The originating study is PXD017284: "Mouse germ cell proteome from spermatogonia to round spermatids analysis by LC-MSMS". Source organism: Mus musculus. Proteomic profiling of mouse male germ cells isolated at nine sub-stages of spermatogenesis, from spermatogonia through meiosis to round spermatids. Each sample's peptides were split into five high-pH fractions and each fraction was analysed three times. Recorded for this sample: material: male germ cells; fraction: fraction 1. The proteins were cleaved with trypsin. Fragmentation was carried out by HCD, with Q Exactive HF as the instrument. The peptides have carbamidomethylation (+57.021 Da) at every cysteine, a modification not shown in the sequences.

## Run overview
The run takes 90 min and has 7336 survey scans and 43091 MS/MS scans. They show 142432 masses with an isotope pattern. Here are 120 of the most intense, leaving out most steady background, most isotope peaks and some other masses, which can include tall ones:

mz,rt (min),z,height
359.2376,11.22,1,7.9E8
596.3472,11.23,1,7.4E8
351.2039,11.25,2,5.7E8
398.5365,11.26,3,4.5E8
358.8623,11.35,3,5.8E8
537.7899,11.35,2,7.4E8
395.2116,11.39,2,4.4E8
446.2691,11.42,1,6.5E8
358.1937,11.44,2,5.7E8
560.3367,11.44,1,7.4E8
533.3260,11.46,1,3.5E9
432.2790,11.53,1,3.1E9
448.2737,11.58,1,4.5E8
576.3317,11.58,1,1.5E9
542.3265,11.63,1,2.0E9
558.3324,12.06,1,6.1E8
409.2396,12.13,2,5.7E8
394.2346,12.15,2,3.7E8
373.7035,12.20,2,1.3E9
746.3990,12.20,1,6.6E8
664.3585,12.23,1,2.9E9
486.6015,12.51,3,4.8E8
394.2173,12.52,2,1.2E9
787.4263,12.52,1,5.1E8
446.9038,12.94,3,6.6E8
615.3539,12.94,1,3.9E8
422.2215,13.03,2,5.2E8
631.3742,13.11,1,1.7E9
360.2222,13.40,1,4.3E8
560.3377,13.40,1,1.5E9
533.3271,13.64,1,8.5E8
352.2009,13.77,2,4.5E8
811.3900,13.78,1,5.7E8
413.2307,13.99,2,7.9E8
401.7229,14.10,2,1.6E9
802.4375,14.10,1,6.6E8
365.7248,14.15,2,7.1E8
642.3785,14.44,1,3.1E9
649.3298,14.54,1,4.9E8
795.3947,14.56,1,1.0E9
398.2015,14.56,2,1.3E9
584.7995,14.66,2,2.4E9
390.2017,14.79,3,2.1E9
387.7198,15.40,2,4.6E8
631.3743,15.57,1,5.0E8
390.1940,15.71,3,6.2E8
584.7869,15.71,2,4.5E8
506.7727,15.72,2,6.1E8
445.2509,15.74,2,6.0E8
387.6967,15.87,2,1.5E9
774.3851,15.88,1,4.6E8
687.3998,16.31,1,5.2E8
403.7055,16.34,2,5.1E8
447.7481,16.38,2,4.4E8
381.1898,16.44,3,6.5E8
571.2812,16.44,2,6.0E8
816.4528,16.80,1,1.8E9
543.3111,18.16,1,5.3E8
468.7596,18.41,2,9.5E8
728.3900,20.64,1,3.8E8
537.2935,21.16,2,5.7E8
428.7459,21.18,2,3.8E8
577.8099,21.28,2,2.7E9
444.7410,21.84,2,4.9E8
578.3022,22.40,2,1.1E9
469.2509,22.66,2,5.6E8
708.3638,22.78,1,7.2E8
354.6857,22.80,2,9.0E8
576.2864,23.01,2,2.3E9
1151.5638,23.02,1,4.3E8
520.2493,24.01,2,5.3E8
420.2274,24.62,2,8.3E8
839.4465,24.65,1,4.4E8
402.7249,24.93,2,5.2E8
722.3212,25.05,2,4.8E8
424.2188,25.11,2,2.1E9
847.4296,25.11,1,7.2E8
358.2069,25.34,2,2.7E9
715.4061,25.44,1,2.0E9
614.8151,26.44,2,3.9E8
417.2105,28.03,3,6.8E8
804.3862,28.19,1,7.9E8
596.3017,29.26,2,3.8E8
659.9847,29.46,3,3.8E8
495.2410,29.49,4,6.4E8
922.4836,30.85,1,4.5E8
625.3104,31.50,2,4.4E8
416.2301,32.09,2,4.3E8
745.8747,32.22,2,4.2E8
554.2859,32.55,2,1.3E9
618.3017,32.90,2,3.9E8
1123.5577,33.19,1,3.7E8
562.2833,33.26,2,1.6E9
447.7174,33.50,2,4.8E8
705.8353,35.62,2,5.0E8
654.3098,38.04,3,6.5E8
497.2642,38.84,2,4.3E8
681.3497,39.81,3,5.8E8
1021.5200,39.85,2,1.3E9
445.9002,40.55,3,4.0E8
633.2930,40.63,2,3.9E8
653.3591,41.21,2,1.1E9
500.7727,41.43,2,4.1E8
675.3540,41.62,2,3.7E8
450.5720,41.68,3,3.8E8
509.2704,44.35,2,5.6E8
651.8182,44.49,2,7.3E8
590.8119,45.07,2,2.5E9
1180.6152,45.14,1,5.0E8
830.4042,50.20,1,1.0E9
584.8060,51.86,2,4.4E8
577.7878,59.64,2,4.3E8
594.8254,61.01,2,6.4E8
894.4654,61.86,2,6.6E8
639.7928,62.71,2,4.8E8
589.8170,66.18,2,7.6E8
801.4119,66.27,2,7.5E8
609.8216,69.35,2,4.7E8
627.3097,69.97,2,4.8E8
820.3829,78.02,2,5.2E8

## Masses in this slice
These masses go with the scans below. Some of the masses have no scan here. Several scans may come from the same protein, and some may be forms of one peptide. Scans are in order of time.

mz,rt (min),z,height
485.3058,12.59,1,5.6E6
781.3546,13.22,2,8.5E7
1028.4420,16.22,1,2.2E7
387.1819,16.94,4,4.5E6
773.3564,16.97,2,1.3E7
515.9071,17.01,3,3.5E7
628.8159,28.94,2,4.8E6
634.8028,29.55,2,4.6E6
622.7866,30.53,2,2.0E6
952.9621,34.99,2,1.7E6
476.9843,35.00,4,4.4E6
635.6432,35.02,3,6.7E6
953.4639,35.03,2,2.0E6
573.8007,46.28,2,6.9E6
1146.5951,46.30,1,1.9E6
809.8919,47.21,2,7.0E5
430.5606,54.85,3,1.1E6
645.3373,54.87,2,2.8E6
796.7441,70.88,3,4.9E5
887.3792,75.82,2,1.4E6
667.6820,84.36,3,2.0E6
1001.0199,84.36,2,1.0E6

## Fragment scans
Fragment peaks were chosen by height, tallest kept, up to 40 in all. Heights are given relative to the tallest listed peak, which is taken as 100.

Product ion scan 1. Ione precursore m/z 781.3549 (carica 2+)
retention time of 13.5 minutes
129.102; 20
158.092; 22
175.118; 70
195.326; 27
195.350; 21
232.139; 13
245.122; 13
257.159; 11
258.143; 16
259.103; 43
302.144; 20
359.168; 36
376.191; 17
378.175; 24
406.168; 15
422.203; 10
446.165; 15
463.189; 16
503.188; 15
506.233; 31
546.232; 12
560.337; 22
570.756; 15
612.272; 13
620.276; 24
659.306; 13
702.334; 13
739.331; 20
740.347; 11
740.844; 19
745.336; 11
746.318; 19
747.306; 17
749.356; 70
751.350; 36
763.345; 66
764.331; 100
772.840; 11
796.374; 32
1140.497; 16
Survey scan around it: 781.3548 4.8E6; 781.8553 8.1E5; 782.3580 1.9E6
Possible identities:
1. RMEELHSQEM[+15.9949]QK	0.90
From: Splicing factor, proline- and glutamine-rich (Sfpq, Q8VIJ6)
Fragment ions:
- y(3), 422.203
- b(4), 546.232
- b(5), 659.306
- b(6), 796.374
- b(8)^2+, 506.233
- b(9), 1140.497
- b(9)^2+, 570.756
- y(1)-H2O, 129.102
- y(2)-H2O, 257.159
- y(2)-NH3, 258.143
- y(6)-CH4SO, 702.334
- parent-CH4SO^2+, 749.356
- parent-NH3^2+, 772.840

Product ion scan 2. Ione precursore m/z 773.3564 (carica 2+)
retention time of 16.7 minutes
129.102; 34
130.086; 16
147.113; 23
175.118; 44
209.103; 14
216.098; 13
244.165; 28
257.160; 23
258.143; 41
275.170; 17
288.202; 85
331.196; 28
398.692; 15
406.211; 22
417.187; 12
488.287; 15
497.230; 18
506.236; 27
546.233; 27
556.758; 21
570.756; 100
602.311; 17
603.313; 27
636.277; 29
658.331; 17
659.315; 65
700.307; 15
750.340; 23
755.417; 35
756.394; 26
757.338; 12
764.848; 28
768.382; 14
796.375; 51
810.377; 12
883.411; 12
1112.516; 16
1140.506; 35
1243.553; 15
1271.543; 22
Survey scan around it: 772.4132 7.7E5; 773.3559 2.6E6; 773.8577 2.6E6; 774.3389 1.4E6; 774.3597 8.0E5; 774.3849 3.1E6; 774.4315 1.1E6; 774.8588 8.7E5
Compared with scan 1, the neutral mass is about 16.00 Da lighter. The peaks in common include that scan's b(4), b(5), b(6), b(8)^2+, b(9) and b(9)^2+. Shifted by that mass: scan 1's y(3) to 406.211.
Possible identities:
1. RMEELHSQEMQK	0.99
From: Splicing factor, proline- and glutamine-rich (Sfpq, Q8VIJ6)
Fragment ions:
- y(1), 147.113
- y(2), 275.170
- y(3), 406.211
- y(6), 750.340
- b(3), 417.187
- b(4), 546.233
- b(5), 659.315
- b(6), 796.375
- b(6)^2+, 398.692
- b(7), 883.411
- b(8)^2+, 506.236
- b(9), 1140.506
- b(9)^2+, 570.756
- b(10), 1271.543
- b(10)^2+, 636.277
- b(11)^2+, 700.307
- y(1)-H2O, 129.102
- y(1)-NH3, 130.086
- y(2)-H2O, 257.160
- y(2)-NH3, 258.143
- y(9)-NH3^2+, 556.758
- b(8)-H2O^2+, 497.230
- a(6), 768.382
- a(9), 1112.516
- a(10), 1243.553
- parent-NH3^2+, 764.848
- SQ internal, 216.098

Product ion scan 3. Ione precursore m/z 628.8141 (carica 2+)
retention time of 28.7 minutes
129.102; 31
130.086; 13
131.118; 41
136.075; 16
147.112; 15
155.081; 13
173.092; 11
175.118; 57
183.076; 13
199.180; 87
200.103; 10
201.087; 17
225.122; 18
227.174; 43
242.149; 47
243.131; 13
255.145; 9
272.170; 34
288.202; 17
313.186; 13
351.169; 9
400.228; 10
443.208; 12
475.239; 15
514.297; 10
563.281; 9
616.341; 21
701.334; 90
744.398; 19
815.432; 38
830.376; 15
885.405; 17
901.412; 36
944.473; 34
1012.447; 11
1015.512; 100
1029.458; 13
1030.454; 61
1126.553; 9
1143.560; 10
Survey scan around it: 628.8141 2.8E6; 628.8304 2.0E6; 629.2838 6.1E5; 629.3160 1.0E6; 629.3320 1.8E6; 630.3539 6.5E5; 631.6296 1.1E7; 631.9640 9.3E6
Possible identities:
1. LLEAEPEYHR	0.99
From: KICSTOR complex protein ITFG2 (Itfg2, Q91WI7)
Fragment ions:
- y(1), 175.118
- y(3), 475.239
- y(5), 701.334
- y(5)^2+, 351.169
- y(6), 830.376
- y(7), 901.412
- y(8), 1030.454
- b(2), 227.174
- y(8)-H2O, 1012.447
- a(2), 199.180
- EA-CO internal, 173.092
- EA-H2O internal, 183.076
- EA internal, 201.087
- LE-H2O internal, 225.122
- LE internal, 243.131
- imm Y, 136.075
Probably co-isolated: LQAEAQAQELR/2 at m/z 628.83, with b(2) 242.149, y(2) 288.202, b(3) 313.186, y(5) 616.341, y(6) 744.398, y(7) 815.432, y(8) 944.473, y(9) 1015.512

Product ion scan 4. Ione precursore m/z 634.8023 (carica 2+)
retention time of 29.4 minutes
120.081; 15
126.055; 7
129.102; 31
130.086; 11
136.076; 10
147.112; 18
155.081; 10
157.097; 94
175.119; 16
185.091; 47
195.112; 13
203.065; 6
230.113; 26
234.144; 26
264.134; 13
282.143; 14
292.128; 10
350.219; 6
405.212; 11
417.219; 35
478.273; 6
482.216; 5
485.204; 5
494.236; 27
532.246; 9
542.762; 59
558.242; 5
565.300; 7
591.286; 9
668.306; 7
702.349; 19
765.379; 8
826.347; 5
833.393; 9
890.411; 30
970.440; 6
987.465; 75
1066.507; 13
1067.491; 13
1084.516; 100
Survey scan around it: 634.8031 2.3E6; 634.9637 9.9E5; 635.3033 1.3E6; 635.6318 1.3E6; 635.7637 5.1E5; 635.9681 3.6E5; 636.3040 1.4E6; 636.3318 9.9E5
Possible identities:
1. SPPPGMGLN[+0.9840]QNR	0.90
2. SPPPGMGLNQN[+0.9840]R	0.05
The fragments leave the site open.
From: Splicing factor, proline- and glutamine-rich (Sfpq, Q8VIJ6)
Fragment ions (first sequence):
- y(1), 175.119
- y(3), 417.219
- y(4), 532.246
- y(6), 702.349
- y(7), 833.393
- y(8), 890.411
- y(9), 987.465
- y(9)^2+, 494.236
- y(10), 1084.516
- y(10)^2+, 542.762
- y(11)^2+, 591.286
- b(2), 185.091
- b(3), 282.143
- y(9)-NH3, 970.440
- y(10)-NH3, 1067.491
- b(3)-H2O, 264.134
- a(2), 157.097
- PG internal, 155.081
- PP internal, 195.112

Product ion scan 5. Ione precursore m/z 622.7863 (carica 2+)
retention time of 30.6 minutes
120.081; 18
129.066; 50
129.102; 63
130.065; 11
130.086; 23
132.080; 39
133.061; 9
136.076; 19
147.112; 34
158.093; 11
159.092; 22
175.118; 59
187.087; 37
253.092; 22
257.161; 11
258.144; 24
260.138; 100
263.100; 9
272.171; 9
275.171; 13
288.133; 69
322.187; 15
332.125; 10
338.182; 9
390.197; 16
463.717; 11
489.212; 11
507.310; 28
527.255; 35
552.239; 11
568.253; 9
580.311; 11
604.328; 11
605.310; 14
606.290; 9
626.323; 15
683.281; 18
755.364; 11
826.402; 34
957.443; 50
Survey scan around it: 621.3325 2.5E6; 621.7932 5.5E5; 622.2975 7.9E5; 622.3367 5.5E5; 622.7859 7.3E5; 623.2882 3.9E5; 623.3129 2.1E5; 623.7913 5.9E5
Possible identities:
1. TWMAEVHDQK	0.99
From: ATP-dependent RNA helicase DDX24 (Ddx24, Q9ESV0)
Fragment ions:
- y(1), 147.112
- y(2), 275.171
- y(3), 390.197
- y(4), 527.255
- y(5), 626.323
- y(6), 755.364
- y(7), 826.402
- y(8), 957.443
- b(2), 288.133
- y(1)-H2O, 129.102
- y(1)-NH3, 130.086
- y(2)-H2O, 257.161
- y(2)-NH3, 258.144
- a(2), 260.138
- HD internal, 253.092
- MAE internal, 332.125
- imm W, 159.092

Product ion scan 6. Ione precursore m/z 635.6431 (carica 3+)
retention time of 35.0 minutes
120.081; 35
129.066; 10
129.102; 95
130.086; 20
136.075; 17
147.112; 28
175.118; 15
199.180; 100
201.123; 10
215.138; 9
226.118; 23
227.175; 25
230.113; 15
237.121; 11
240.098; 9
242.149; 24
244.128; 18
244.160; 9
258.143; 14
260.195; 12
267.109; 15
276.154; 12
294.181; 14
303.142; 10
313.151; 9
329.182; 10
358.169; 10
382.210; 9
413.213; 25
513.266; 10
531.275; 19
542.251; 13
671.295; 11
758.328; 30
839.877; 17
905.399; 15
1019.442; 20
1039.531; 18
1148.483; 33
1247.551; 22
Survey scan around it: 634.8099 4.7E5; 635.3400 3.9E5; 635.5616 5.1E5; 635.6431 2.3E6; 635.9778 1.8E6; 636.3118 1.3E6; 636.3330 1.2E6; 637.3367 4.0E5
Possible identities:
1. LLTSDKVENFSEEHEK	0.99
From: Wings apart-like protein homolog (Wapl, Q65Z40)
Fragment ions:
- y(1), 147.112
- y(2), 276.154
- y(3), 413.213
- y(4), 542.251
- y(5), 671.295
- y(6), 758.328
- y(7), 905.399
- y(8), 1019.442
- y(9), 1148.483
- y(10), 1247.551
- y(14)^2+, 839.877
- b(2), 227.175
- y(1)-H2O, 129.102
- y(1)-NH3, 130.086
- y(2)-H2O, 258.143
- a(2), 199.180
- LT internal, 215.138
- DK internal, 244.128
- EH internal, 267.109
- imm F, 120.081

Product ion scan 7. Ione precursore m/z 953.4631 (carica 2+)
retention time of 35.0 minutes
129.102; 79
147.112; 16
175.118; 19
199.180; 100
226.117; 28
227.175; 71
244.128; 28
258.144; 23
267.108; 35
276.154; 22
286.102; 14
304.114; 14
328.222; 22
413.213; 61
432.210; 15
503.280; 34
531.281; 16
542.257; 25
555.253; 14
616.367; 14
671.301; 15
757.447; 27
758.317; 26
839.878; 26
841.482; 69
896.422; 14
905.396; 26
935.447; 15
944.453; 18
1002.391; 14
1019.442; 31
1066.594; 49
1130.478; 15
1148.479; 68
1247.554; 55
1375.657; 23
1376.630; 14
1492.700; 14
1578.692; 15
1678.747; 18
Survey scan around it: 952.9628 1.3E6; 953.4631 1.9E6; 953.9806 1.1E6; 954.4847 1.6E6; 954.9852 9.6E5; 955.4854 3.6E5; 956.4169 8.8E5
Possible identities:
1. LLTSDKVENFSEEHEK with an M+1 precursor	0.99
From: Wings apart-like protein homolog (Wapl, Q65Z40)
Fragment ions:
- y(1), 147.112
- y(2), 276.154
- y(3), 413.213
- y(4), 542.257
- y(5), 671.301
- y(6), 758.317
- y(7), 905.396
- y(8), 1019.442
- y(9), 1148.479
- y(10), 1247.554
- y(11), 1375.657
- y(14), 1678.747
- y(14)^2+, 839.878
- y(15)^2+, 896.422
- b(2), 227.175
- b(3), 328.222
- b(7), 757.447
- b(13), 1492.700
- y(1)-H2O, 129.102
- y(2)-H2O, 258.144
- y(9)-H2O, 1130.478
- a(2), 199.180
- parent-NH3^2+, 944.453
- DK internal, 244.128
- EH internal, 267.108
- TSD-H2O internal, 286.102
- TSD internal, 304.114
- TSDK internal, 432.210

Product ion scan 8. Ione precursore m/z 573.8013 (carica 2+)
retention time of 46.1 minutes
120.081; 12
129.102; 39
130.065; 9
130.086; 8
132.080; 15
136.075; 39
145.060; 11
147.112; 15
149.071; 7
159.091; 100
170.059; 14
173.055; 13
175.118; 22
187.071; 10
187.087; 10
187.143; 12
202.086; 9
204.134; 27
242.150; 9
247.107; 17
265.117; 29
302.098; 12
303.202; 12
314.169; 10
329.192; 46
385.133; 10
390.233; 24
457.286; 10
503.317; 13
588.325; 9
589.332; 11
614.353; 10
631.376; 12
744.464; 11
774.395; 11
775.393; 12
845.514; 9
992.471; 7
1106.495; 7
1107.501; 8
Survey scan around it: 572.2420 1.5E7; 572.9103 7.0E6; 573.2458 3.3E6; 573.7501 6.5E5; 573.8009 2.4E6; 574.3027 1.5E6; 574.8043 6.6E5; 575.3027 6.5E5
Possible identities:
1. N[+0.9840]GETLQISVGK	0.98
From: Thioredoxin-related transmembrane protein 4 (Tmx4, Q8C0L0)
Fragment ions:
- y(1), 147.112
- y(2), 204.134
- y(3), 303.202
- y(4), 390.233
- y(5), 503.317
- y(6), 631.376
- y(7), 744.464
- y(8), 845.514
- b(2), 173.055
- b(3), 302.098
- y(1)-H2O, 129.102
- y(1)-NH3, 130.086
- y(6)-NH3, 614.353
- b(4)-H2O, 385.133
- a(2), 145.060

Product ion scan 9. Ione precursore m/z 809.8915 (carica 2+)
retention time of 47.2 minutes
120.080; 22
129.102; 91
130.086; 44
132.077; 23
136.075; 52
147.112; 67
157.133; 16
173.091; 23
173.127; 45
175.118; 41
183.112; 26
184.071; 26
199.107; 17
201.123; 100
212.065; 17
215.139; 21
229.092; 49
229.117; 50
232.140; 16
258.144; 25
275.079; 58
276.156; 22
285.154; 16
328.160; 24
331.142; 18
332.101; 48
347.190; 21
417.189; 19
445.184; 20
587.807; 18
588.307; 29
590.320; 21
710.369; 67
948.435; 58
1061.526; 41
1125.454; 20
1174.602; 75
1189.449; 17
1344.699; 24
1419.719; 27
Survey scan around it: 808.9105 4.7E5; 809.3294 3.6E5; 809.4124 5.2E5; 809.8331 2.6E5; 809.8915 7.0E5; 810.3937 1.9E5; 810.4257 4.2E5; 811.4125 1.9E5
Possible identities:
1. NCGILIENDQSISR	0.99
From: Nibrin (Nbn, Q9R207)
Fragment ions:
- y(1), 175.118
- y(5), 590.320
- y(8), 948.435
- y(9), 1061.526
- y(10), 1174.602
- y(10)^2+, 587.807
- y(12), 1344.699
- b(2), 275.079
- b(3), 332.101
- b(4), 445.184
- a(4), 417.189
- CGI internal, 331.142

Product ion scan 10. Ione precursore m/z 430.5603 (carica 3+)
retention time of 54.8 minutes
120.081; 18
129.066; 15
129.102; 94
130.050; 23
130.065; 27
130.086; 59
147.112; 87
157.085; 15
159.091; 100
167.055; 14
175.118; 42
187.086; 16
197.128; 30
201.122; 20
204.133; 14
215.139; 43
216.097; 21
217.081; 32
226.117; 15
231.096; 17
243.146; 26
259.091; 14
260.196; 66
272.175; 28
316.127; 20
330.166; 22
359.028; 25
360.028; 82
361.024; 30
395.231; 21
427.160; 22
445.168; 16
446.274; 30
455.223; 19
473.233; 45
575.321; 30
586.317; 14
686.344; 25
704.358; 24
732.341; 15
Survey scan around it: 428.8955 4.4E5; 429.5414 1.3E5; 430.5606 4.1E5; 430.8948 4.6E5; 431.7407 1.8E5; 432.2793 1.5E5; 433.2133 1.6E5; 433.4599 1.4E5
Possible identities:
1. KNTELEEWLK	0.99
From: Nibrin (Nbn, Q9R207)
Fragment ions:
- y(1), 147.112
- y(2), 260.196
- y(3), 446.274
- y(4), 575.321
- y(5), 704.358
- b(2), 243.146
- b(4), 473.233
- b(5), 586.317
- y(1)-H2O, 129.102
- y(1)-NH3, 130.086
- y(5)-H2O, 686.344
- b(2)-NH3, 226.117
- b(4)-H2O, 455.223
- NT internal, 216.097
- TE internal, 231.096
- EE internal, 259.091
- EW internal, 316.127
- EEW-H2O internal, 427.160
- EEW internal, 445.168
- imm W, 159.091

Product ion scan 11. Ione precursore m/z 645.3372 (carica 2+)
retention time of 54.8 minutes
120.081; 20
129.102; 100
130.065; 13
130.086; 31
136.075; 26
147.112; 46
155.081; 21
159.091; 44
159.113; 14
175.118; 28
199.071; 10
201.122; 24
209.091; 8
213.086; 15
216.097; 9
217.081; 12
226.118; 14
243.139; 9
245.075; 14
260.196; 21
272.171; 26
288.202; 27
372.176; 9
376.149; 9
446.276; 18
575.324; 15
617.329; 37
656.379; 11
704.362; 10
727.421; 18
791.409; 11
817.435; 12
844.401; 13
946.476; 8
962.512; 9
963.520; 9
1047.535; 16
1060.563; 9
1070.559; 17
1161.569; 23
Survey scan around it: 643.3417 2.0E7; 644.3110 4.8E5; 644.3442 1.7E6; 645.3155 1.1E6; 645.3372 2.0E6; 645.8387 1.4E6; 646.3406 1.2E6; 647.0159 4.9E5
Same neutral mass as scan 10, in a different charge state and at about the same time. Recurring here: scan 10's y(1), y(2), y(3), y(4) and y(5).
Possible identities:
1. KNTELEEWLK	0.99
From: Nibrin (Nbn, Q9R207)
Fragment ions:
- y(1), 147.112
- y(2), 260.196
- y(3), 446.276
- y(4), 575.324
- y(5), 704.362
- y(6), 817.435
- y(7), 946.476
- y(8), 1047.535
- y(9), 1161.569
- b(7), 844.401
- y(1)-H2O, 129.102
- y(1)-NH3, 130.086
- b(2)-NH3, 226.118
- ELE internal, 372.176
- imm W, 159.091
Probably co-isolated: KPDYLPYAEDESVDDLAQQKPR/4 at m/z 645.06, with y(1) 175.118, y(2) 272.171, b(5) 617.329, y(5) 656.379, y(6) 727.421, y(9) 1070.559

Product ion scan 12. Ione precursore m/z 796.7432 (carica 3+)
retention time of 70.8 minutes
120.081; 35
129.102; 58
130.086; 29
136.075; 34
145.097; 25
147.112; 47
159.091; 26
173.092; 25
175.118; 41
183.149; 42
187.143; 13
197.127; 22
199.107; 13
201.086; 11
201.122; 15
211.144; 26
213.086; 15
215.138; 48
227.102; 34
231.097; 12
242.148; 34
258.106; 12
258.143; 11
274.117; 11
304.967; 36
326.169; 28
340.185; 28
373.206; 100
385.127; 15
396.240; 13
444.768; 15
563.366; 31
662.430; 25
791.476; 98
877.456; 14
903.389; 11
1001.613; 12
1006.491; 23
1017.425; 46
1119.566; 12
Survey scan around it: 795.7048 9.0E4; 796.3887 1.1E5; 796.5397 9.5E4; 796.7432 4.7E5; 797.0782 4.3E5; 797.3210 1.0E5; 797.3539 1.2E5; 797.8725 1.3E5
Possible identities:
1. PRPVIVEPLEQLDDEDGLPEK	0.90
From: Splicing factor, proline- and glutamine-rich (Sfpq, Q8VIJ6)
Fragment ions:
- y(1), 147.112
- y(3), 373.206
- b(5), 563.366
- b(6), 662.430
- b(7), 791.476
- b(7)^2+, 396.240
- b(8)^2+, 444.768
- b(9), 1001.613
- y(1)-H2O, 129.102
- y(1)-NH3, 130.086
- y(2)-H2O, 258.143
- VEP internal, 326.169
- EPL internal, 340.185

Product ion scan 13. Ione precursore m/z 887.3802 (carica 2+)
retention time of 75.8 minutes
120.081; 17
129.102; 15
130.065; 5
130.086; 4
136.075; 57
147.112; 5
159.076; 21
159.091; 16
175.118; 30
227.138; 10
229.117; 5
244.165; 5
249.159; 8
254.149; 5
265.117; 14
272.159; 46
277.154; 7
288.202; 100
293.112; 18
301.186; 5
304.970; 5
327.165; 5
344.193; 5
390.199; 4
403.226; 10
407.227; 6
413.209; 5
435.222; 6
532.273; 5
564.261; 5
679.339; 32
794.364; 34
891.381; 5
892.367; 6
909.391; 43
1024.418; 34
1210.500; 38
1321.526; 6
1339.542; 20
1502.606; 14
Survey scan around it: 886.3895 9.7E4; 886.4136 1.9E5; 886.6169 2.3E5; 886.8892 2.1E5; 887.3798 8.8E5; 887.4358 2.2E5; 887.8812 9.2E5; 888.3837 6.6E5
Possible identities:
1. TGLYEWDN[+0.9840]DFEDIR	0.99
From: Wings apart-like protein homolog (Wapl, Q65Z40)
Fragment ions:
- y(1), 175.118
- y(2), 288.202
- y(3), 403.226
- y(4), 532.273
- y(5), 679.339
- y(6), 794.364
- y(7), 909.391
- y(8), 1024.418
- y(9), 1210.500
- y(10), 1339.542
- y(11), 1502.606
- b(2), 159.076
- b(3), 272.159
- b(4), 435.222
- b(5), 564.261
- y(7)-H2O, 891.381
- y(7)-NH3, 892.367
- y(10)-H2O, 1321.526
- b(3)-H2O, 254.149
- a(3), 244.165
- a(4), 407.227
- DI internal, 229.117
- LY-CO internal, 249.159
- YE-CO internal, 265.117
- LY internal, 277.154
- YE internal, 293.112
- imm F, 120.081
- imm Y, 136.075
- imm W, 159.091

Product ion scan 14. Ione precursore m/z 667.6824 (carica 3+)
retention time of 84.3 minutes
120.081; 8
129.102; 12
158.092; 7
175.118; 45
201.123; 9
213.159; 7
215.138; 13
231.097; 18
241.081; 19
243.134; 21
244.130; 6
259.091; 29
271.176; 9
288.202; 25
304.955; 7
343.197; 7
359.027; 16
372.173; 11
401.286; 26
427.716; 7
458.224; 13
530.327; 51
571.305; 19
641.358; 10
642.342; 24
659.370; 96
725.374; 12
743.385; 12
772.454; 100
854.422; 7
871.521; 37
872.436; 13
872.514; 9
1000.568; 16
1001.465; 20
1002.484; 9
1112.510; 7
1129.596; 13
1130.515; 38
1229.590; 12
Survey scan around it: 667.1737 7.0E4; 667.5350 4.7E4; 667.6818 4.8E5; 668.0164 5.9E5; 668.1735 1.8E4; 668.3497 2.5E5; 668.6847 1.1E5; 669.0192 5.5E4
Possible identities:
1. KDVDLATEEEVLEELLR	0.99
From: Nibrin (Nbn, Q9R207)
Fragment ions:
- y(1), 175.118
- y(2), 288.202
- y(3), 401.286
- y(4), 530.327
- y(5), 659.370
- y(6), 772.454
- y(7), 871.521
- y(8), 1000.568
- y(9), 1129.596
- b(2), 244.130
- b(3), 343.197
- b(4), 458.224
- b(5), 571.305
- b(6), 642.342
- b(7), 743.385
- b(8), 872.436
- b(9), 1001.465
- b(10), 1130.515
- b(11), 1229.590
- y(1)-NH3, 158.092
- y(2)-NH3, 271.176
- y(5)-H2O, 641.358
- b(7)-H2O, 725.374
- b(8)-H2O, 854.422
- b(8)-H2O^2+, 427.716
- b(10)-H2O, 1112.510
- VL internal, 213.159
- LE-CO internal, 215.138
- TE internal, 231.097
- EE-H2O internal, 241.081
- LE internal, 243.134
- EE internal, 259.091
- LEE internal, 372.173

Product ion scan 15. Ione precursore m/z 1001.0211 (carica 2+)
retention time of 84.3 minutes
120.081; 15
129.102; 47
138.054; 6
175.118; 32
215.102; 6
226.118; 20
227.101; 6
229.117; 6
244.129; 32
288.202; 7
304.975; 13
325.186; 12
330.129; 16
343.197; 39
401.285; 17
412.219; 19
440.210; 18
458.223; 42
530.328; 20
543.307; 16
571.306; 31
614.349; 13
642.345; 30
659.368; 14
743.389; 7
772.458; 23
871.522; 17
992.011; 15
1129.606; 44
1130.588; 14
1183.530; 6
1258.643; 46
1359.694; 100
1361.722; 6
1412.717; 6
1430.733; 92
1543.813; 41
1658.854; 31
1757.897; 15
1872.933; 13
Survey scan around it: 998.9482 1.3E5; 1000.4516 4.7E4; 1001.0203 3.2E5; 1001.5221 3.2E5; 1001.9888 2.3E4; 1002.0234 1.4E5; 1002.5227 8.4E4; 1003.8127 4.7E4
The same neutral mass as scan 14, in a different charge state and at about the same time. Shared peaks include scan 14's y(1), y(2), y(3), y(4), y(5), y(6), y(7) and y(9).
Possible identities:
1. KDVDLATEEEVLEELLR	0.99
From: Nibrin (Nbn, Q9R207)
Fragment ions:
- y(1), 175.118
- y(2), 288.202
- y(3), 401.285
- y(4), 530.328
- y(5), 659.368
- y(6), 772.458
- y(7), 871.522
- y(9), 1129.606
- y(10), 1258.643
- y(11), 1359.694
- y(12), 1430.733
- y(13), 1543.813
- y(14), 1658.854
- y(15), 1757.897
- y(16), 1872.933
- b(2), 244.129
- b(3), 343.197
- b(4), 458.223
- b(5), 571.306
- b(6), 642.345
- b(7), 743.389
- y(12)-H2O, 1412.717
- b(2)-H2O, 226.118
- b(2)-NH3, 227.101
- b(3)-H2O, 325.186
- b(4)-H2O, 440.210
- a(6), 614.349
- parent-H2O^2+, 992.011
- DV internal, 215.102
- DL internal, 229.117
- DVD internal, 330.129

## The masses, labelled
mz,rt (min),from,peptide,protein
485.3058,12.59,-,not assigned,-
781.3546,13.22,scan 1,RMEELHSQEM[+15.9949]QK,Sfpq
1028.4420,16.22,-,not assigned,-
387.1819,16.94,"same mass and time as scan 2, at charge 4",RMEELHSQEMQK,Sfpq
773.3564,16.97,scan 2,RMEELHSQEMQK,Sfpq
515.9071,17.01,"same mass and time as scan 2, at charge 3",RMEELHSQEMQK,Sfpq
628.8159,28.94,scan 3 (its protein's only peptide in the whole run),LLEAEPEYHR,Itfg2 (rests on one peptide)
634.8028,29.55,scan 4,SPPPGMGLN[+0.9840]QNR (site uncertain),Sfpq
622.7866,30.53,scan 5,TWMAEVHDQK,Ddx24
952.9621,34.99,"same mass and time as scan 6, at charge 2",LLTSDKVENFSEEHEK,Wapl
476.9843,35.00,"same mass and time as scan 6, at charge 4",LLTSDKVENFSEEHEK,Wapl
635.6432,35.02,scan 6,LLTSDKVENFSEEHEK,Wapl
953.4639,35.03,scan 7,LLTSDKVENFSEEHEK with an M+1 precursor,Wapl
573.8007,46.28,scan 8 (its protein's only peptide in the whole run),N[+0.9840]GETLQISVGK,Tmx4 (rests on one peptide)
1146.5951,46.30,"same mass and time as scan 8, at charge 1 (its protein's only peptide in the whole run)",N[+0.9840]GETLQISVGK,Tmx4 (rests on one peptide)
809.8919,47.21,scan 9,NCGILIENDQSISR,Nbn
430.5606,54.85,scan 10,KNTELEEWLK,Nbn
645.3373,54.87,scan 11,KNTELEEWLK,Nbn
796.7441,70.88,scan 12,PRPVIVEPLEQLDDEDGLPEK,Sfpq
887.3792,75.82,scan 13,TGLYEWDN[+0.9840]DFEDIR,Wapl
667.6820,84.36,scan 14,KDVDLATEEEVLEELLR,Nbn
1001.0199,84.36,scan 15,KDVDLATEEEVLEELLR,Nbn

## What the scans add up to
- Scans 1, 2, 4 and 12: 3 peptides of Splicing factor, proline- and glutamine-rich (Sfpq, Q8VIJ6). These scans cover residues 33-44, 434-454 and 540-551 of its 699 residues.
- Scans 6, 7 and 13: 2 peptides of Wings apart-like protein homolog (Wapl, Q65Z40). These scans cover residues 163-178 and 239-252 of its 1200 residues.
- Scans 9, 10, 11, 14 and 15: 3 peptides of Nibrin (Nbn, Q9R207). These scans cover residues 30-43, 550-566 and 713-722 of its 751 residues.